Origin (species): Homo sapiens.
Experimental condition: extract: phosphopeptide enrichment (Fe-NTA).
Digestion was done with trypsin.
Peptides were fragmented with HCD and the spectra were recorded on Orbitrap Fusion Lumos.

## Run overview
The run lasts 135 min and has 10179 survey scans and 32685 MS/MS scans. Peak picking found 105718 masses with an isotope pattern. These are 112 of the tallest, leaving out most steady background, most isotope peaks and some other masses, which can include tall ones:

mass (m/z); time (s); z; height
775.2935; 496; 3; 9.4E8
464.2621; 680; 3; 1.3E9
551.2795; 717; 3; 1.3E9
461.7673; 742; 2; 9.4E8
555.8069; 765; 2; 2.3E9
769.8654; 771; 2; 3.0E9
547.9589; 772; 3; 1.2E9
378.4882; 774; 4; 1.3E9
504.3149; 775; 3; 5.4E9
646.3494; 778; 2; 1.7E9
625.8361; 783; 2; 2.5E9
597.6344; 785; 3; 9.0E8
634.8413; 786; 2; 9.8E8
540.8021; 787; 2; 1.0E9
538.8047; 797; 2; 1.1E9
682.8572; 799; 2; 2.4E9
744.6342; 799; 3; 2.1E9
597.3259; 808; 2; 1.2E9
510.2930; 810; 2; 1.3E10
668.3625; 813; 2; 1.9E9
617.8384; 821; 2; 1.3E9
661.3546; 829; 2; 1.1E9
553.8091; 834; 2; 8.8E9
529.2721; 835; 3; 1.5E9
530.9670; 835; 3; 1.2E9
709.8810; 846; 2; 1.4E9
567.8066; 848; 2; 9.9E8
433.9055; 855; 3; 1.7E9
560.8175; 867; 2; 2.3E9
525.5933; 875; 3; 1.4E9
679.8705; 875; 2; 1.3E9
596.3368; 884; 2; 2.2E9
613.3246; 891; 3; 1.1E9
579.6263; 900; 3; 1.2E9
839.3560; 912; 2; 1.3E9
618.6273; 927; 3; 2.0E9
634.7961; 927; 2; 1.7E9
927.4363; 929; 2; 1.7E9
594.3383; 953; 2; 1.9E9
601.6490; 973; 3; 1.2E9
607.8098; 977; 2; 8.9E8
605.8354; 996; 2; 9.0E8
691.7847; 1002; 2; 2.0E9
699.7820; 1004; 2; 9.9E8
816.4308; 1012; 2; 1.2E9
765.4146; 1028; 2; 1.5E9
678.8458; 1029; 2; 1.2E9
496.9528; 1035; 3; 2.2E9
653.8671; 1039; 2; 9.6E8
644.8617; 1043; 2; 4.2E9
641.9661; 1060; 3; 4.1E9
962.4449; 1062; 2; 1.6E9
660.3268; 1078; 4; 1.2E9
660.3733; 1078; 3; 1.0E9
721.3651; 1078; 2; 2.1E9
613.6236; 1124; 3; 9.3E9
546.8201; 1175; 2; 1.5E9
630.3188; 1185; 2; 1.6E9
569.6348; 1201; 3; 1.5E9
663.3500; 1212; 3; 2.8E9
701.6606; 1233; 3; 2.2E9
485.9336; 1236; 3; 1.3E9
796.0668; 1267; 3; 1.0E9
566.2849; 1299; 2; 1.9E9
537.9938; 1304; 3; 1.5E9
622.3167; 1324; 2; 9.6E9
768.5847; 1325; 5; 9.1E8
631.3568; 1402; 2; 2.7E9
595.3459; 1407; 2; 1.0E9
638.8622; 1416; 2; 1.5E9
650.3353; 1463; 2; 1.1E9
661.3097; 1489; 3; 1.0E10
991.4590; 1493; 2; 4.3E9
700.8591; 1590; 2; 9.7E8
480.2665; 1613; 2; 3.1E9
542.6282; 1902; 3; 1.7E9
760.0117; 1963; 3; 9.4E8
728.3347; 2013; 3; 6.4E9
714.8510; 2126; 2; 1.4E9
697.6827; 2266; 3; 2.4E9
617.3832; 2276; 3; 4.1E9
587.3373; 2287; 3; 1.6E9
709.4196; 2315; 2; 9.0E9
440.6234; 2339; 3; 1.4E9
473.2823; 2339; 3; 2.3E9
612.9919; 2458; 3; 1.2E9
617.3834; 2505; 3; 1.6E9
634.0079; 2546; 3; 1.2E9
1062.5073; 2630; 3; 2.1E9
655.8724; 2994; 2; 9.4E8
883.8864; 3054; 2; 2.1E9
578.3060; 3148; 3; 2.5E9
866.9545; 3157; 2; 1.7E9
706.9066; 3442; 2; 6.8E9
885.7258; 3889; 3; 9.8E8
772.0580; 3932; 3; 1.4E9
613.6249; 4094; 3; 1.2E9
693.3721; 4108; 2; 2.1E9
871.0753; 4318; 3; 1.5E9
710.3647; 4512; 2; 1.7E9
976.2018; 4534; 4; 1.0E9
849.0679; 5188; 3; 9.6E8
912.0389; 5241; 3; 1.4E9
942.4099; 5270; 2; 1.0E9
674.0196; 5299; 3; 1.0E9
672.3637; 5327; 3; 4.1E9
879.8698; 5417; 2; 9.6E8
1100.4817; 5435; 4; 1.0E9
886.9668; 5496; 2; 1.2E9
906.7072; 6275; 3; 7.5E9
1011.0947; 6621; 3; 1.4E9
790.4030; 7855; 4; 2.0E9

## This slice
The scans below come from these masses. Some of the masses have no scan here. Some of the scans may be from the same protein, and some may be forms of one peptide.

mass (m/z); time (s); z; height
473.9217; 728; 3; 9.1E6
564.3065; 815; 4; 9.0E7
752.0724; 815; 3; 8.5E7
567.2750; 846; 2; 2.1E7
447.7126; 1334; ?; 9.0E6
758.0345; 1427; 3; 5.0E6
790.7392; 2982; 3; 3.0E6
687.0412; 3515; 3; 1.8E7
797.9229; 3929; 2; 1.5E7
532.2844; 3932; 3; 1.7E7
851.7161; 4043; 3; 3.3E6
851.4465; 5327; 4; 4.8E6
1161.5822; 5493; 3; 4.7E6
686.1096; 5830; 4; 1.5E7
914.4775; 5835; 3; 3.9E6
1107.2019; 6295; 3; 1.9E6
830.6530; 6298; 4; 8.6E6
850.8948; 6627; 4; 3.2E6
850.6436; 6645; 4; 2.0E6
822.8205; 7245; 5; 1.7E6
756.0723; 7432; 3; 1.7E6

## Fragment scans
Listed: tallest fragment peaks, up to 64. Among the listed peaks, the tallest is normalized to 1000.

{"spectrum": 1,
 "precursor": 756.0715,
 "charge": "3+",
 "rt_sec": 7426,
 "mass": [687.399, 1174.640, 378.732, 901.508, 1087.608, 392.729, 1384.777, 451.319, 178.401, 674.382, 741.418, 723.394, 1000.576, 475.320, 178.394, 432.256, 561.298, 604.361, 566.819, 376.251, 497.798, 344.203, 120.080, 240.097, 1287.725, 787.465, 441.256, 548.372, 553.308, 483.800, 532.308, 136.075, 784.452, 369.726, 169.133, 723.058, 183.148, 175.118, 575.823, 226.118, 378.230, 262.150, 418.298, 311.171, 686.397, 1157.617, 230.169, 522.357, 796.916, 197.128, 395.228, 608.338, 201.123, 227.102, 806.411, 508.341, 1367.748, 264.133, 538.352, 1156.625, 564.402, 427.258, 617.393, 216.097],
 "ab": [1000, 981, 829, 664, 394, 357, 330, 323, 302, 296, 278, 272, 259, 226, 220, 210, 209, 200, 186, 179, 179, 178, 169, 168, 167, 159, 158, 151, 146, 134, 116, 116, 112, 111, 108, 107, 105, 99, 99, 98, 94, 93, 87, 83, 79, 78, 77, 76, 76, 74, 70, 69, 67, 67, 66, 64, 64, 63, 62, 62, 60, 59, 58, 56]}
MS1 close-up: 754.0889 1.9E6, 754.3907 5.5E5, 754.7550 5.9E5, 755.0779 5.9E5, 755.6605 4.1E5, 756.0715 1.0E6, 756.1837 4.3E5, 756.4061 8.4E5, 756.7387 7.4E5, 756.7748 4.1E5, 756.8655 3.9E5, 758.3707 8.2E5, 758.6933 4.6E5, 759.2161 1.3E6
Labelled peaks: 175.118: y1, 262.150: y2, 432.256: y4, 561.298: y5, 674.382: y6, 787.465: y7, 901.508: y8, 1000.576: y9, 1087.608: y10, 1174.640: y11, 1287.725: y12, 1384.777: y13, 741.418: y14^2, 376.251: b1, 475.320: b2, 604.361: b3, 1156.625: y11-18, 1157.617: y11-17, 1367.748: y13-17, 687.399: b4-98, 784.452: b5-98, 201.123: int. LS, 395.228: int. PPLS
Proposed peptides:
- (+304.21)-AVET(+79.97)PPLSSVNLLEGLSR, 99%

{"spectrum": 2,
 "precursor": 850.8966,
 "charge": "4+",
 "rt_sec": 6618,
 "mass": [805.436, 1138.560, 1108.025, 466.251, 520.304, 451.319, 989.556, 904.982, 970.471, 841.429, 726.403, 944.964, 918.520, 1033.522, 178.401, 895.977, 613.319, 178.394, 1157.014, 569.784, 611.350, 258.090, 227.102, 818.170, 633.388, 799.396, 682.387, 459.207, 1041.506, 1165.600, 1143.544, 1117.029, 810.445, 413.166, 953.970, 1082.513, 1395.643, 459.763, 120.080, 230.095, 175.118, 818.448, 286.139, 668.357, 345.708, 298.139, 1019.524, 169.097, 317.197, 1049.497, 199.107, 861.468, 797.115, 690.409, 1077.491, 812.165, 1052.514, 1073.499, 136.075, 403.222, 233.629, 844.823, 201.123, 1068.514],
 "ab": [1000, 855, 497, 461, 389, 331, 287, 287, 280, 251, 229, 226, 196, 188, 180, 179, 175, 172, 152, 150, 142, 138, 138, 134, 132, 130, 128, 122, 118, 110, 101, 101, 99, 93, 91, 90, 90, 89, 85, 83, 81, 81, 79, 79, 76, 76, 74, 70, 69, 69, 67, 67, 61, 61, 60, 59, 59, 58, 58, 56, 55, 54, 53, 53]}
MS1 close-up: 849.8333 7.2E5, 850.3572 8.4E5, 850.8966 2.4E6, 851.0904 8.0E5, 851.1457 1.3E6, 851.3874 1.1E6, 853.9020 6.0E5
Labelled peaks: 175.118: y1, 466.251: y4, 233.629: y4^2, 613.319: y5, 726.403: y6, 841.429: y7, 970.471: y8, 1041.506: y9, 1138.560: y10, 569.784: y10^2, 1395.643: y12, 520.304: b3, 633.388: b4, 690.409: b5, 805.436: b6, 918.520: b7, 989.556: b8, 1157.014: y20-98^2, 953.970: b16-98^2, 1082.513: b18-98^2, 169.097: int. AP, 230.095: int. PC(+57.02)-28, 258.090: int. PC(+57.02), 286.139: int. LGD, 298.139: int. PAE, 413.166: int. PAED, 120.080: imm. F
Proposed peptides:
- (+304.21)-GSALGDLAPS(+79.97)RPPSFS(+79.97)PC(+57.02)PAEDLFPGHR selected as M+1, 50%
- (+304.21)-GSALGDLAPSRPPS(+79.97)FS(+79.97)PC(+57.02)PAEDLFPGHR selected as M+1, 30%
- (+304.21)-GSALGDLAPS(+79.97)RPPS(+79.97)FSPC(+57.02)PAEDLFPGHR selected as M+1, 15%
Positional isomers that this scan does not fully resolve.

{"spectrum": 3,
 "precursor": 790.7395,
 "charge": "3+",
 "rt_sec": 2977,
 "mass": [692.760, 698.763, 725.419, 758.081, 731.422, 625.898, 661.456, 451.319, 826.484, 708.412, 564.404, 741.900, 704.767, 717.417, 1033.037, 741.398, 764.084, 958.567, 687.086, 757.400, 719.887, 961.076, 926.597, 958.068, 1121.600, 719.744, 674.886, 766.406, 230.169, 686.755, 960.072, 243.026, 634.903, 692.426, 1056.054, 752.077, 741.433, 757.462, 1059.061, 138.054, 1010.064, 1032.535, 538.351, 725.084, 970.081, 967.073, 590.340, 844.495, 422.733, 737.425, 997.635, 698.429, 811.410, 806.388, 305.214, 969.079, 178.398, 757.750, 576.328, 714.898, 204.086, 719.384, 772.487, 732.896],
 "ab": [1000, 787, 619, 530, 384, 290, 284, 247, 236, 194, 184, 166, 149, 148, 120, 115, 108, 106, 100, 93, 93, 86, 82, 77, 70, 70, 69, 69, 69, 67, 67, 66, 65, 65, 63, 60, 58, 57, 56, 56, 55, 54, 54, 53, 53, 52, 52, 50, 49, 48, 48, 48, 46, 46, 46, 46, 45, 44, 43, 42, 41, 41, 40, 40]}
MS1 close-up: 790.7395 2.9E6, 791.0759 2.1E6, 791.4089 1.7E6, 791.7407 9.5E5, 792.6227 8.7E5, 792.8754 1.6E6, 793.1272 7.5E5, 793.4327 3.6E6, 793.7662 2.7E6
Labelled peaks: 451.319: y1, 538.351: y2, 1121.600: y7, 714.898: y10^2, 422.733: b5-98^2, 576.328: b8-98^2, 811.410: b12-98^2, 758.081: precursor-98^3, 305.214: tag ion
Proposed peptides:
- (+304.21)-QS(+79.97)RGEPPLPEEDLSK(+304.21), 45%

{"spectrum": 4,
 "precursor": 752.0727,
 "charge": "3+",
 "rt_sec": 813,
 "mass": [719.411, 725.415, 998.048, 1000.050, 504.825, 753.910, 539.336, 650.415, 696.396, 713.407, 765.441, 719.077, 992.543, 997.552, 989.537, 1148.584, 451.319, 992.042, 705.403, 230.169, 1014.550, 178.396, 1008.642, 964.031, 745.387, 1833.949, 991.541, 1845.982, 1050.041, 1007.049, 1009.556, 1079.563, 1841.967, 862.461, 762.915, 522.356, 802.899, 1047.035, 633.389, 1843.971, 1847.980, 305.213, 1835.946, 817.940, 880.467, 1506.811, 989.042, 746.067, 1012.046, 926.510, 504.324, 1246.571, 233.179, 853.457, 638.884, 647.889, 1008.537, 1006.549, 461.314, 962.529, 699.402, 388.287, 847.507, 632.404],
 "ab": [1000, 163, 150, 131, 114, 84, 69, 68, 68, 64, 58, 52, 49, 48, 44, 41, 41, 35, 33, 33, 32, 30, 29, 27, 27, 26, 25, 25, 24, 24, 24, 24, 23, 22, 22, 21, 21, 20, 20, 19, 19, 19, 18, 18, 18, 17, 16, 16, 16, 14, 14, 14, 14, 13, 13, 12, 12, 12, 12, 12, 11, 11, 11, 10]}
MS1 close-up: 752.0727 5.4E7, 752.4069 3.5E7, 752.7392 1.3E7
Labelled peaks: 451.319: y1, 522.356: y2, 650.415: y3, 765.441: y4, 880.467: y5, 1079.563: y7, 1246.571: y8, 461.314: b1, 1008.642: b3, 504.825: b3^2, 745.387: b7^2, 802.899: b8^2, 632.404: y3-18, 633.389: y3-17, 862.461: y5-18, 1148.584: y8-98, 539.336: b4-98^2, 638.884: b6-98^2, 696.396: b7-98^2, 1506.811: b8-98, 753.910: b8-98^2, 817.940: b9-98^2, 853.457: b10-98^2, 719.411: precursor-98^3, 746.067: precursor-18^3, 305.213: tag ion
Proposed peptides:
- (+304.21)-RK(+304.21)DS(+79.97)AQDDQAK(+304.21), 99%

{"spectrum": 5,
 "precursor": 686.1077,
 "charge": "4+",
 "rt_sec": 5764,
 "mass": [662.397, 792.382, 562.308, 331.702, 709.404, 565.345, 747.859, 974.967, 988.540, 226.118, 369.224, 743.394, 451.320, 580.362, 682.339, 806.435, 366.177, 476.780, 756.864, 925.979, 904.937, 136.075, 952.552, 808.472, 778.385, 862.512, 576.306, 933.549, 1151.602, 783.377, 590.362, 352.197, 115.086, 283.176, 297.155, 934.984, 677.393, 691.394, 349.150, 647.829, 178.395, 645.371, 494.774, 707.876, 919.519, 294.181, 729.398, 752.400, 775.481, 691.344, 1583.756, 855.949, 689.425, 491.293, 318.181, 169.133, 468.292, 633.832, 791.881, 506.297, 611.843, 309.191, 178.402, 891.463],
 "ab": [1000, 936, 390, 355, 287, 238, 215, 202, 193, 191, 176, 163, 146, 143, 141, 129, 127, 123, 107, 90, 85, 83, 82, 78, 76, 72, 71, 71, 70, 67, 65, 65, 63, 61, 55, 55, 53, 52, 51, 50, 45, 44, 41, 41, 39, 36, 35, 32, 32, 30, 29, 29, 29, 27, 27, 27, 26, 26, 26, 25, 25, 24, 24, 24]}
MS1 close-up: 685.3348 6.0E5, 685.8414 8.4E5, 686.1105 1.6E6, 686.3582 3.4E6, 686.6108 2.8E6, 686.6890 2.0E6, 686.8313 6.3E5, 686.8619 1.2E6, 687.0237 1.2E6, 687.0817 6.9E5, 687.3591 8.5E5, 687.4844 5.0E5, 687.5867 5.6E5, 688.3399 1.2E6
Labelled peaks: 369.224: y3, 468.292: y4, 565.345: y5, 283.176: y5^2, 662.397: y6, 331.702: y6^2, 775.481: y7, 862.512: y8, 933.549: y9, 689.425: b3, 647.829: b8^2, 691.344: b9^2, 756.864: b10^2, 1583.756: b11, 792.382: b11^2, 904.937: b13^2, 352.197: y3-17, 645.371: y6-17, 952.552: b6-98, 476.780: b6-98^2, 682.339: b9-18^2, 707.876: b10-98^2, 747.859: b10-18^2, 743.394: b11-98^2, 783.377: b11-18^2, 855.949: b13-98^2, 891.463: b14-98^2, 934.984: b15-98^2, 974.967: b15-18^2, 226.118: int. PQ, 294.181: int. PPV, 297.155: int. APQ
Proposed peptides:
- (+304.21)-VERPPS(+79.97)PFSMAPQASLPPVPPR, 99%

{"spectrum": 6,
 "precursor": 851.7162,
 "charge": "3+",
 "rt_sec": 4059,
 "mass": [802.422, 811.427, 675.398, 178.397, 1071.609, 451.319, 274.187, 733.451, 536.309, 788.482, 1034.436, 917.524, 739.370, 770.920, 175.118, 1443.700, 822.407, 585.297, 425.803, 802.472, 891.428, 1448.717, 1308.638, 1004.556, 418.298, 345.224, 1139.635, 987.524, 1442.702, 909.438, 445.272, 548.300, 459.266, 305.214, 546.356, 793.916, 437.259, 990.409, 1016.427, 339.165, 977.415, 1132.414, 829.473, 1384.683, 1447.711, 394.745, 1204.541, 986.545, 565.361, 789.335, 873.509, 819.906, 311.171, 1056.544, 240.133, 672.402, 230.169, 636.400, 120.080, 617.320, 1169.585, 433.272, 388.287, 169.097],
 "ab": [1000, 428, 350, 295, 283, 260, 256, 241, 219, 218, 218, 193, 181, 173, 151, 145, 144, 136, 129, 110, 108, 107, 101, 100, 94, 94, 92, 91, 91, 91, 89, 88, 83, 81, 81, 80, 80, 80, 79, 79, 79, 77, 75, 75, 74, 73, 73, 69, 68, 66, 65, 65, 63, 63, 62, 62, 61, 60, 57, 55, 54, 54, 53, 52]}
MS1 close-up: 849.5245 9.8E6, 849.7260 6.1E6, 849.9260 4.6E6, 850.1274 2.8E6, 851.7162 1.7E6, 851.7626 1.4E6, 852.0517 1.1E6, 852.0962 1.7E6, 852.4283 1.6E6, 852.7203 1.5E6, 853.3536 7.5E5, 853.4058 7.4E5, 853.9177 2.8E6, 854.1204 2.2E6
Labelled peaks: 175.118: y1, 274.187: y2, 1132.414: y10, 418.298: b1, 546.356: b2, 675.398: b3, 788.482: b4, 917.524: b5, 1004.556: b6, 1308.638: b9, 789.335: y7-98, 977.415: y9-98, 1034.436: y10-98, 1204.541: y12-98, 986.545: b6-18, 987.524: b6-17, 305.214: tag ion
Proposed peptides:
- (+304.21)-LQELESC(+57.02)SGLGSTS(+79.97)DDTDVR, 70%
- (+304.21)-LQELESC(+57.02)SGLGSTSDDT(+79.97)DVR, 20%
Positional isomers that this scan does not fully resolve.

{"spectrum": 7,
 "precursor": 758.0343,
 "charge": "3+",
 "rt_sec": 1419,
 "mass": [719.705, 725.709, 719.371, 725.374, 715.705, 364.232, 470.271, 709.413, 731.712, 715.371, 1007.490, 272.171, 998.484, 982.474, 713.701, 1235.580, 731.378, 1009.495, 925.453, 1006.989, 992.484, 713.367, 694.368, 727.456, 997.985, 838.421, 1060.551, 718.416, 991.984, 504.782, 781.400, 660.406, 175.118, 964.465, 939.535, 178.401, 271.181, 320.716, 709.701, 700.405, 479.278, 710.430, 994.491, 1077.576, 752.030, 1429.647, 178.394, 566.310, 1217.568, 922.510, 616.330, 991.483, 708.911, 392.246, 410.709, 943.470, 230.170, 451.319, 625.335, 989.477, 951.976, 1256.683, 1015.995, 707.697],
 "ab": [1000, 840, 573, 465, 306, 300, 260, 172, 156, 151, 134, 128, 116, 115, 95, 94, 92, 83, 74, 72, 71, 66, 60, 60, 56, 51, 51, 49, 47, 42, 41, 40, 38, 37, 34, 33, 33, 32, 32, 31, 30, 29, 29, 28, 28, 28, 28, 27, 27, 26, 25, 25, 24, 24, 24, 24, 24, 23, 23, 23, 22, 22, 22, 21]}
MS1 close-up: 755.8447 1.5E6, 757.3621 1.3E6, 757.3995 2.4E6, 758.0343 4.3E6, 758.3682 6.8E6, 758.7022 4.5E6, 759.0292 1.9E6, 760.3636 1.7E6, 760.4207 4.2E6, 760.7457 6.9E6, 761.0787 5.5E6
Labelled peaks: 175.118: y1, 272.171: y2, 271.181: y4^2, 320.716: y5^2, 727.456: y6, 364.232: y6^2, 939.535: y8, 470.271: y8^2, 392.246: b1, 479.278: b2, 566.310: b3, 694.368: b4, 781.400: b5, 838.421: b6, 925.453: b7, 982.474: b8, 710.430: y6-17, 922.510: y8-17, 504.782: y9-98^2, 625.335: y12-98^2, 964.465: b8-18, 1235.580: b11-98, 951.976: b17-98^2, 725.374: precursor-98^3, 752.030: precursor-18^3, 725.709: precursor-98^3 iso1
Proposed peptides:
- (+304.21)-SSSQSGSGPSS(+79.97)PDSVLRPR, 98%

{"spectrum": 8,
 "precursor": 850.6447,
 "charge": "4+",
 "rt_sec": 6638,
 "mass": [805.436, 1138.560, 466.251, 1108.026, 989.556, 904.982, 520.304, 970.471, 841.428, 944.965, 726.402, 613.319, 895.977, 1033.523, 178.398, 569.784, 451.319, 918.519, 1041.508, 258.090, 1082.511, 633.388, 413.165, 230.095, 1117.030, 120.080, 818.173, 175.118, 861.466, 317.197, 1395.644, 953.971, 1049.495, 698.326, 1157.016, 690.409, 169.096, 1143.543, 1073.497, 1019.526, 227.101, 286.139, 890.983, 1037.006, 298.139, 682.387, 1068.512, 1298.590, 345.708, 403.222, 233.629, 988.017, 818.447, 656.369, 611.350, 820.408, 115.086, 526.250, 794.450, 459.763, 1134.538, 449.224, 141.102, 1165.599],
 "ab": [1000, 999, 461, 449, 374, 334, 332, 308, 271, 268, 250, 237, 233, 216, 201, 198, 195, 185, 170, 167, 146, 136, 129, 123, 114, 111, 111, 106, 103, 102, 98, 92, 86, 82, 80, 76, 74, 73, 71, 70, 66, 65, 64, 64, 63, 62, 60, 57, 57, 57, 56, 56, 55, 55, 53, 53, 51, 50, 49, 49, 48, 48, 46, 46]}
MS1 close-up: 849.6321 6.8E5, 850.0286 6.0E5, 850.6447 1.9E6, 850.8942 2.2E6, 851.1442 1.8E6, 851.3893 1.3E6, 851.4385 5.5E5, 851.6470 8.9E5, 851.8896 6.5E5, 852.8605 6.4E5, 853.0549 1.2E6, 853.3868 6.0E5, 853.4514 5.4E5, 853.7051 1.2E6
Labelled peaks: 175.118: y1, 466.251: y4, 233.629: y4^2, 613.319: y5, 726.402: y6, 841.428: y7, 970.471: y8, 1041.508: y9, 1138.560: y10, 569.784: y10^2, 1298.590: y11, 1395.644: y12, 698.326: y12^2, 520.304: b3, 633.388: b4, 690.409: b5, 805.436: b6, 918.519: b7, 989.556: b8, 449.224: y4-17, 1157.016: y20-98^2, 656.369: b11-98^2, 953.971: b16-98^2, 1082.511: b18-98^2, 141.102: int. AP-28, 169.096: int. AP, 230.095: int. PC(+57.02)-28, 258.090: int. PC(+57.02), 286.139: int. LGD, 298.139: int. PAE, 413.165: int. PAED, 526.250: int. PAEDL, 120.080: imm. F
Proposed peptides:
- (+304.21)-GSALGDLAPS(+79.97)RPPSFS(+79.97)PC(+57.02)PAEDLFPGHR, 70%
- (+304.21)-GSALGDLAPS(+79.97)RPPS(+79.97)FSPC(+57.02)PAEDLFPGHR, 20%
- (+304.21)-GSALGDLAPSRPPS(+79.97)FS(+79.97)PC(+57.02)PAEDLFPGHR, 10%
Positional isomers that this scan does not fully resolve.

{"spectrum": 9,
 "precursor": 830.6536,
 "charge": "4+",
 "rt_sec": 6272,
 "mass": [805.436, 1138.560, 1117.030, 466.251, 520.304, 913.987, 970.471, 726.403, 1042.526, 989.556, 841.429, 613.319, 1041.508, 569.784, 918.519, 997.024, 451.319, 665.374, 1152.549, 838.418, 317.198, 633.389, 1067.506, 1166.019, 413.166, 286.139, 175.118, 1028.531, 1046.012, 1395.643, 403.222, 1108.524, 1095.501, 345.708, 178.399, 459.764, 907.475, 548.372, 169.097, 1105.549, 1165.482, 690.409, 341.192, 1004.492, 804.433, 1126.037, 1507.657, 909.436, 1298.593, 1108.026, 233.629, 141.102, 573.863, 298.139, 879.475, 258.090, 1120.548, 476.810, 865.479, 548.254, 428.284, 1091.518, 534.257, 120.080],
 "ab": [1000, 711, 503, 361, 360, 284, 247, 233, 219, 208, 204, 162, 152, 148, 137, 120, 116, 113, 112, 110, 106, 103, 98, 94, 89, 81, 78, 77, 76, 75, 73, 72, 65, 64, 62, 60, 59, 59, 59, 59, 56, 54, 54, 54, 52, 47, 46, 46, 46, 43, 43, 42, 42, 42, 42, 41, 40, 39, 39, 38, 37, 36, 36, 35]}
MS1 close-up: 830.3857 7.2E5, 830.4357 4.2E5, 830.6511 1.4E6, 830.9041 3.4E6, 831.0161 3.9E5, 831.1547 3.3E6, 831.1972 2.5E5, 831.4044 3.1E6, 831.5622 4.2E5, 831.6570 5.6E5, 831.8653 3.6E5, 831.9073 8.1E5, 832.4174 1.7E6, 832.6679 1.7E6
Labelled peaks: 175.118: y1, 466.251: y4, 233.629: y4^2, 613.319: y5, 726.403: y6, 841.429: y7, 970.471: y8, 1041.508: y9, 1138.560: y10, 569.784: y10^2, 1298.593: y11, 1395.643: y12, 1166.019: y20^2, 520.304: b3, 633.389: b4, 690.409: b5, 805.436: b6, 918.519: b7, 989.556: b8, 665.374: b11^2, 879.475: b15^2, 1091.518: b18^2, 1120.548: y10-18, 1117.030: y20-98^2, 1152.549: y21-98^2, 913.987: b16-98^2, 1042.526: b18-98^2, 141.102: int. AP-28, 169.097: int. AP, 258.090: int. PC(+57.02), 286.139: int. LGD, 298.139: int. PAE, 341.192: int. PSR, 413.166: int. PAED, 120.080: imm. F
Proposed peptides:
- (+304.21)-GSALGDLAPSRPPSFS(+79.97)PC(+57.02)PAEDLFPGHR, 90%
- (+304.21)-GSALGDLAPSRPPS(+79.97)FSPC(+57.02)PAEDLFPGHR, 5%
Positional isomers that this scan does not fully resolve.

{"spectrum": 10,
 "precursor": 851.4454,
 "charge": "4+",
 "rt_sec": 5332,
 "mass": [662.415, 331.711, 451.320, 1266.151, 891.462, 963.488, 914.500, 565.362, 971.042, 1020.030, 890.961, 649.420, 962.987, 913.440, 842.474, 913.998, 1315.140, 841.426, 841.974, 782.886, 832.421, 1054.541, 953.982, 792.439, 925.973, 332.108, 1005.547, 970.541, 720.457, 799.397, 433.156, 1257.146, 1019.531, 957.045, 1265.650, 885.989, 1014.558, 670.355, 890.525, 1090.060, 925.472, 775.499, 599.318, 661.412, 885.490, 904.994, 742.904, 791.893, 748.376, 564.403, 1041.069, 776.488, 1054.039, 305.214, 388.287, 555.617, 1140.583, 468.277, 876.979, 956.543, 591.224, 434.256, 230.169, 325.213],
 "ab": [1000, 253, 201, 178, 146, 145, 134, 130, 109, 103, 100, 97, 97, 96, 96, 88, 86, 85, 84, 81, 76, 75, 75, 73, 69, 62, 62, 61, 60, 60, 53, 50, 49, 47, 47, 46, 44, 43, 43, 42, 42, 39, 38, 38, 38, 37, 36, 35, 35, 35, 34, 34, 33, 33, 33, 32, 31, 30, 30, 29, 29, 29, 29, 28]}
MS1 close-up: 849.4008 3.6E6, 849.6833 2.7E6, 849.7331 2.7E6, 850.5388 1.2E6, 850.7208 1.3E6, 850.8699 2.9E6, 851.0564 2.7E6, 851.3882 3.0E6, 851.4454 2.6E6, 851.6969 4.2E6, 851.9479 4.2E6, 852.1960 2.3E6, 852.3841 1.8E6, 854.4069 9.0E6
Labelled peaks: 451.320: y1, 565.362: y2, 662.415: y3, 331.711: y3^2, 775.499: y4, 890.525: y5, 434.256: b1, 748.376: b11^2, 791.893: b12^2, 841.426: b13^2, 890.961: b14^2, 962.987: b16^2, 1019.531: b17^2, 742.904: b12-98^2, 782.886: b12-18^2, 792.439: b13-98^2, 832.421: b13-18^2, 841.974: b14-98^2, 885.490: b15-98^2, 925.472: b15-18^2, 913.998: b16-98^2, 953.982: b16-18^2, 970.541: b17-98^2, 1054.039: b18-18^2, 1054.541: b18-17^2, 1090.060: b19-17^2, 1140.583: b20-17^2, 1265.650: b23-98^2, 332.108: int. SED, 433.156: int. TSED, 305.214: tag ion, 842.474: b14-98^2 iso1, 885.989: b15-98^2 iso1, 891.462: b14^2 iso1, 914.500: b16-98^2 iso1, 925.973: b15-18^2 iso1, 963.488: b16^2 iso1, 971.042: b17-98^2 iso1, 1020.030: b17^2 iso1
Proposed peptides:
- (+304.21)-EVSSRPST(+79.97)PGLSVVSGISATSEDIPNK(+304.21), 45%
- (+304.21)-EVSSRPS(+79.97)TPGLSVVSGISATSEDIPNK(+304.21), 20%
- (+304.21)-EVS(+79.97)SRPSTPGLSVVSGISATSEDIPNK(+304.21), 15%
- (+304.21)-EVSS(+79.97)RPSTPGLSVVSGISATSEDIPNK(+304.21), 15%
Positional isomers that this scan does not fully resolve.

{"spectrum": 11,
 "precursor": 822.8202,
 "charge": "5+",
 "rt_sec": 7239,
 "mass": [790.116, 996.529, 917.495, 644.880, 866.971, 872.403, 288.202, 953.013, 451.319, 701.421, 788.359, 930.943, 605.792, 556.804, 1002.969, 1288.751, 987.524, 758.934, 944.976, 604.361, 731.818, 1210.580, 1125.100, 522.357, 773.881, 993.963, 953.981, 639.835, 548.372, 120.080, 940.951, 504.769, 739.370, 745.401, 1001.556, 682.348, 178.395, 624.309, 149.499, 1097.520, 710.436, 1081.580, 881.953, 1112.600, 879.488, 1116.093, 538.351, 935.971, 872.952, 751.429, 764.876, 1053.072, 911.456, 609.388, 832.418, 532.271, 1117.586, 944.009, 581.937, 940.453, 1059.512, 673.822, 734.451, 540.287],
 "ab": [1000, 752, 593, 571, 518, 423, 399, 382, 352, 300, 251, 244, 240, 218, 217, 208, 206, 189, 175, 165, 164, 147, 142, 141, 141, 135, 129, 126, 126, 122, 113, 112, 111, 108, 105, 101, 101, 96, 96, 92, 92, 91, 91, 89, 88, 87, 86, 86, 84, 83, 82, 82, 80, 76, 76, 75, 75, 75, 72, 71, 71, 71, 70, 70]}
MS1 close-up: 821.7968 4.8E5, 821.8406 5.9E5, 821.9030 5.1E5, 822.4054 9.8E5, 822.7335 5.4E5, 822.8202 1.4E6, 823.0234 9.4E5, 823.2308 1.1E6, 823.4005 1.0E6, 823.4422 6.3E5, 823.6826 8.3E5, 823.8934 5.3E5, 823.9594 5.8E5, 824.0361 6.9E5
Labelled peaks: 288.202: y2, 532.271: y4, 1288.751: y8, 644.880: y8^2, 701.421: y9^2, 758.934: y10^2, 866.971: y12^2, 917.495: y13^2, 953.013: y14^2, 996.529: y15^2, 1053.072: y16^2, 1081.580: y17^2, 1125.100: y18^2, 731.818: b10^2, 788.359: b11^2, 930.943: b14^2, 1002.969: b16^2, 1059.512: b17^2, 944.009: y14-18^2, 987.524: y15-18^2, 1116.093: y18-18^2, 1210.580: b8-98, 605.792: b8-98^2, 739.370: b11-98^2, 832.418: b13-98^2, 872.403: b13-18^2, 881.953: b14-98^2, 953.981: b16-98^2, 993.963: b16-18^2, 1001.556: int. PNK(+304.21)IED
Proposed peptides:
- (+304.21)-EVS(+79.97)SRPST(+79.97)PGLSVVSGISATSEDIPNK(+304.21)IEDLR selected as M+1, 30%
- (+304.21)-EVSS(+79.97)RPST(+79.97)PGLSVVSGISATSEDIPNK(+304.21)IEDLR selected as M+1, 25%
- (+304.21)-EVS(+79.97)SRPS(+79.97)TPGLSVVSGISATSEDIPNK(+304.21)IEDLR selected as M+1, 15%
- (+304.21)-EVS(+79.97)S(+79.97)RPSTPGLSVVSGISATSEDIPNK(+304.21)IEDLR selected as M+1, 10%
Positional isomers that this scan does not fully resolve.

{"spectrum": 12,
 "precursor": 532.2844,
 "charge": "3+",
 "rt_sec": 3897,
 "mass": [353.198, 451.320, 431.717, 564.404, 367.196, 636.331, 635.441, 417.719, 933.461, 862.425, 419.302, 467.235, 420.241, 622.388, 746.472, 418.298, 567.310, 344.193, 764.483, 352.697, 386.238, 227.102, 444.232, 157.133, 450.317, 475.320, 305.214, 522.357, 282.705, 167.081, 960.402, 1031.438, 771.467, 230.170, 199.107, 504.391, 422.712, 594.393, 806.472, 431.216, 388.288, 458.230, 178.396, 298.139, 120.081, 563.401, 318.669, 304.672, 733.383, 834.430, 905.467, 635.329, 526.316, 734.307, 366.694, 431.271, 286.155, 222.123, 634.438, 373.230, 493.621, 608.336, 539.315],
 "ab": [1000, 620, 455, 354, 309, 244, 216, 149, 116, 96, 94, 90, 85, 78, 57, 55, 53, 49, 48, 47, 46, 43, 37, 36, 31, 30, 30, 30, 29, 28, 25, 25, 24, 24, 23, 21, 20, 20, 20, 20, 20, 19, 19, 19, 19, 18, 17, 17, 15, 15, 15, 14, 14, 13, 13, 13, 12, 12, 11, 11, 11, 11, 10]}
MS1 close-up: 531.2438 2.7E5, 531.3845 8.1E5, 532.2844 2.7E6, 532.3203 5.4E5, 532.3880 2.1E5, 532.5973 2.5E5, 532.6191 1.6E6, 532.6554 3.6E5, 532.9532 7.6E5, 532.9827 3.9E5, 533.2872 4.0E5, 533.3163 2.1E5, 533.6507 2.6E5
Labelled peaks: 451.320: y1, 564.404: y2, 282.705: y2^2, 635.441: y3, 764.483: y4, 431.271: y5^2, 420.241: b1, 567.310: b2, 734.307: b3, 960.402: b5, 1031.438: b6, 746.472: y4-18, 636.331: b3-98, 733.383: b4-98, 862.425: b5-98, 933.461: b6-98, 539.315: a2, 298.139: int. PEA, 120.081: imm. F, 305.214: tag ion
Proposed peptides:
- (+304.21)-DFS(+79.97)PEALK(+304.21), 99%

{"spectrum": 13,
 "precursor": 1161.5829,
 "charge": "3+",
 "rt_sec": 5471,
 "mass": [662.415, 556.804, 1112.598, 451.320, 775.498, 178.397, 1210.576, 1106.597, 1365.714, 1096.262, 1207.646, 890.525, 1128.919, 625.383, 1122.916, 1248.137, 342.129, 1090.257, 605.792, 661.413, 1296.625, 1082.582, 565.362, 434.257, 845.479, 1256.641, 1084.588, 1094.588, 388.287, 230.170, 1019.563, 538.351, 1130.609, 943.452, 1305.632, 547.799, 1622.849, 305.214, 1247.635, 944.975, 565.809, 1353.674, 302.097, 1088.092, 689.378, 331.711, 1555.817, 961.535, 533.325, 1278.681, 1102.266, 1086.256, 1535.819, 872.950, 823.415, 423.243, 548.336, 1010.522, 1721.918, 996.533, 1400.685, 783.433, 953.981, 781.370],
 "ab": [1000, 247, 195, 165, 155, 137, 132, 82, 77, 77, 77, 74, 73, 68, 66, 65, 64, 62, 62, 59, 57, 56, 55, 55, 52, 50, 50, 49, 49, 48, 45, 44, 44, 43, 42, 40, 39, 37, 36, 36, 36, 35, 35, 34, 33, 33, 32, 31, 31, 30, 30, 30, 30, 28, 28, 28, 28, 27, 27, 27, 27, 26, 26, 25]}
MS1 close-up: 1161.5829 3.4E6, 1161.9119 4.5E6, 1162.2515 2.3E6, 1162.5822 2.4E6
Labelled peaks: 451.320: y1, 565.362: y2, 662.415: y3, 331.711: y3^2, 775.498: y4, 890.525: y5, 1019.563: y6, 1106.597: y7, 1207.646: y8, 1278.681: y9, 1365.714: y10, 1535.819: y12, 1622.849: y13, 1721.918: y14, 434.257: b1, 533.325: b2, 943.452: b5, 548.336: y2-17, 689.378: b4-98, 845.479: b5-98, 423.243: b5-98^2, 1130.609: b8-98, 1210.576: b8-18, 565.809: b8-98^2, 605.792: b8-18^2, 953.981: b16-98^2, 1010.522: b17-98^2, 1305.632: b23-98^2, 1128.919: precursor-98^3, 305.214: tag ion
Proposed peptides:
- (+304.21)-EVS(+79.97)SRPSTPGLS(+79.97)VVSGISATSEDIPNK(+304.21), 25%
- (+304.21)-EVS(+79.97)SRPST(+79.97)PGLSVVSGISATSEDIPNK(+304.21), 20%
- (+304.21)-EVSS(+79.97)RPSTPGLS(+79.97)VVSGISATSEDIPNK(+304.21), 15%
- (+304.21)-EVSS(+79.97)RPST(+79.97)PGLSVVSGISATSEDIPNK(+304.21), 15%
Positional isomers that this scan does not fully resolve.

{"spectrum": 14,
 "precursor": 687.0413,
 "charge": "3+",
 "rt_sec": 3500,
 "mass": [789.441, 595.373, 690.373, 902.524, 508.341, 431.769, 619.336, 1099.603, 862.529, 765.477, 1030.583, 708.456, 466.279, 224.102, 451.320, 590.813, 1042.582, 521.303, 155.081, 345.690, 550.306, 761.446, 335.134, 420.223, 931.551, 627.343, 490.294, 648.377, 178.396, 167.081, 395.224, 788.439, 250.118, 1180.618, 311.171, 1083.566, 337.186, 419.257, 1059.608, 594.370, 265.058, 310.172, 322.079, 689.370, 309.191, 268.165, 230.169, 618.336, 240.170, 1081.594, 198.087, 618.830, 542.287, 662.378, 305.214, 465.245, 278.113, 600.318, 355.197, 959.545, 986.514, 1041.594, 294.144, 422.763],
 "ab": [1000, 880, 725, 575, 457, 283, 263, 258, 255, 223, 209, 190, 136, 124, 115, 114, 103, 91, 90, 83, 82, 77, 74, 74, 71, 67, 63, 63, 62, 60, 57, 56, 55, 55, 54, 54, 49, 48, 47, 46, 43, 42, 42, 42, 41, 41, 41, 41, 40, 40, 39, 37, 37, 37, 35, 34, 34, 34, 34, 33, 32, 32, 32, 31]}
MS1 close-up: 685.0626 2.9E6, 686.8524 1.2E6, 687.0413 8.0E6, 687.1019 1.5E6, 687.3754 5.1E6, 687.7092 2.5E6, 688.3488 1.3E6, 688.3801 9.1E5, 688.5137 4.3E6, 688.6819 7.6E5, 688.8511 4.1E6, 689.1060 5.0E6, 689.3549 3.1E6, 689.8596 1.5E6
Labelled peaks: 451.320: y1, 508.341: y2, 595.373: y3, 708.456: y4, 765.477: y5, 862.529: y6, 431.769: y6^2, 419.257: b1, 490.294: b2, 619.336: b3, 690.373: b4, 789.441: b5, 902.524: b6, 1030.583: b7, 422.763: y6-18^2, 931.551: y7-98, 466.279: y7-98^2, 1059.608: y8-98, 1099.603: b8-98, 662.378: a4, 761.446: a5, 155.081: int. PG, 265.058: int. S(+79.97)P, 268.165: int. PGL, 322.079: int. S(+79.97)PG, 355.197: int. PGLS, 305.214: tag ion
Proposed peptides:
- (+304.21)-NAEAVLQS(+79.97)PGLSGK(+304.21), 99%

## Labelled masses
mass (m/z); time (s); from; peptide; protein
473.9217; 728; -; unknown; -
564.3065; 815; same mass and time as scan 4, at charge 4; (+304.21)-RK(+304.21)DS(+79.97)AQDDQAK(+304.21); FLII
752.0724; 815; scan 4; (+304.21)-RK(+304.21)DS(+79.97)AQDDQAK(+304.21); FLII
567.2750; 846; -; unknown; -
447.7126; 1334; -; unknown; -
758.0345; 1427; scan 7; (+304.21)-SSSQSGSGPSS(+79.97)PDSVLRPR; LRCH4
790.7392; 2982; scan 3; (+304.21)-QS(+79.97)RGEPPLPEEDLSK(+304.21) (only a guess); EIF3H, if the peptide is right
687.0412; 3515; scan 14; (+304.21)-NAEAVLQS(+79.97)PGLSGK(+304.21); FLII
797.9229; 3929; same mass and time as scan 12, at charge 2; (+304.21)-DFS(+79.97)PEALK(+304.21); EIF3H
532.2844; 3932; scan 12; (+304.21)-DFS(+79.97)PEALK(+304.21); EIF3H
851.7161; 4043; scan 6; (+304.21)-LQELESC(+57.02)SGLGSTS(+79.97)DDTDVR (site uncertain); GAPVD1
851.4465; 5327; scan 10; (+304.21)-EVSSRPST(+79.97)PGLSVVSGISATSEDIPNK(+304.21) (site uncertain); GAPVD1
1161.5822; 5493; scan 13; (+304.21)-EVS(+79.97)SRPSTPGLS(+79.97)VVSGISATSEDIPNK(+304.21) (only a guess); GAPVD1, if the peptide is right
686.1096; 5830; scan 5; (+304.21)-VERPPS(+79.97)PFSMAPQASLPPVPPR; CBL
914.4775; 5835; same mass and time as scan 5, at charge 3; (+304.21)-VERPPS(+79.97)PFSMAPQASLPPVPPR; CBL
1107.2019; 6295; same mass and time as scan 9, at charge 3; (+304.21)-GSALGDLAPSRPPSFS(+79.97)PC(+57.02)PAEDLFPGHR (site uncertain); LRCH4
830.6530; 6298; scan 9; (+304.21)-GSALGDLAPSRPPSFS(+79.97)PC(+57.02)PAEDLFPGHR (site uncertain); LRCH4
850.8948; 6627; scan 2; (+304.21)-GSALGDLAPS(+79.97)RPPSFS(+79.97)PC(+57.02)PAEDLFPGHR selected as M+1 (site uncertain); LRCH4
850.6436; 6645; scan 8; (+304.21)-GSALGDLAPS(+79.97)RPPSFS(+79.97)PC(+57.02)PAEDLFPGHR (site uncertain); LRCH4
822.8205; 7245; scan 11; (+304.21)-EVS(+79.97)SRPST(+79.97)PGLSVVSGISATSEDIPNK(+304.21)IEDLR selected as M+1 (only a guess); GAPVD1, if the peptide is right
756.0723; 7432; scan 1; (+304.21)-AVET(+79.97)PPLSSVNLLEGLSR; GAPVD1

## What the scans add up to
- Scans 1, 6 and 10: 3 peptides of GTPase-activating protein and VPS9 domain-containing protein 1 (GAPVD1, Q14C86). These scans cover residues 387-404 and 735-781 of its 1478 residues. Scans 11 and 13 may belong here too.
- Scans 2, 7, 8 and 9: 2 peptides of Leucine-rich repeat and calponin homology domain-containing protein 4 (LRCH4, O75427). These scans cover residues 266-293 and 511-529 of its 683 residues.
- Scans 4 and 14: 2 peptides of Protein flightless-1 homolog (FLII, Q13045). These scans cover residues 433-443 and 849-862 of its 1269 residues.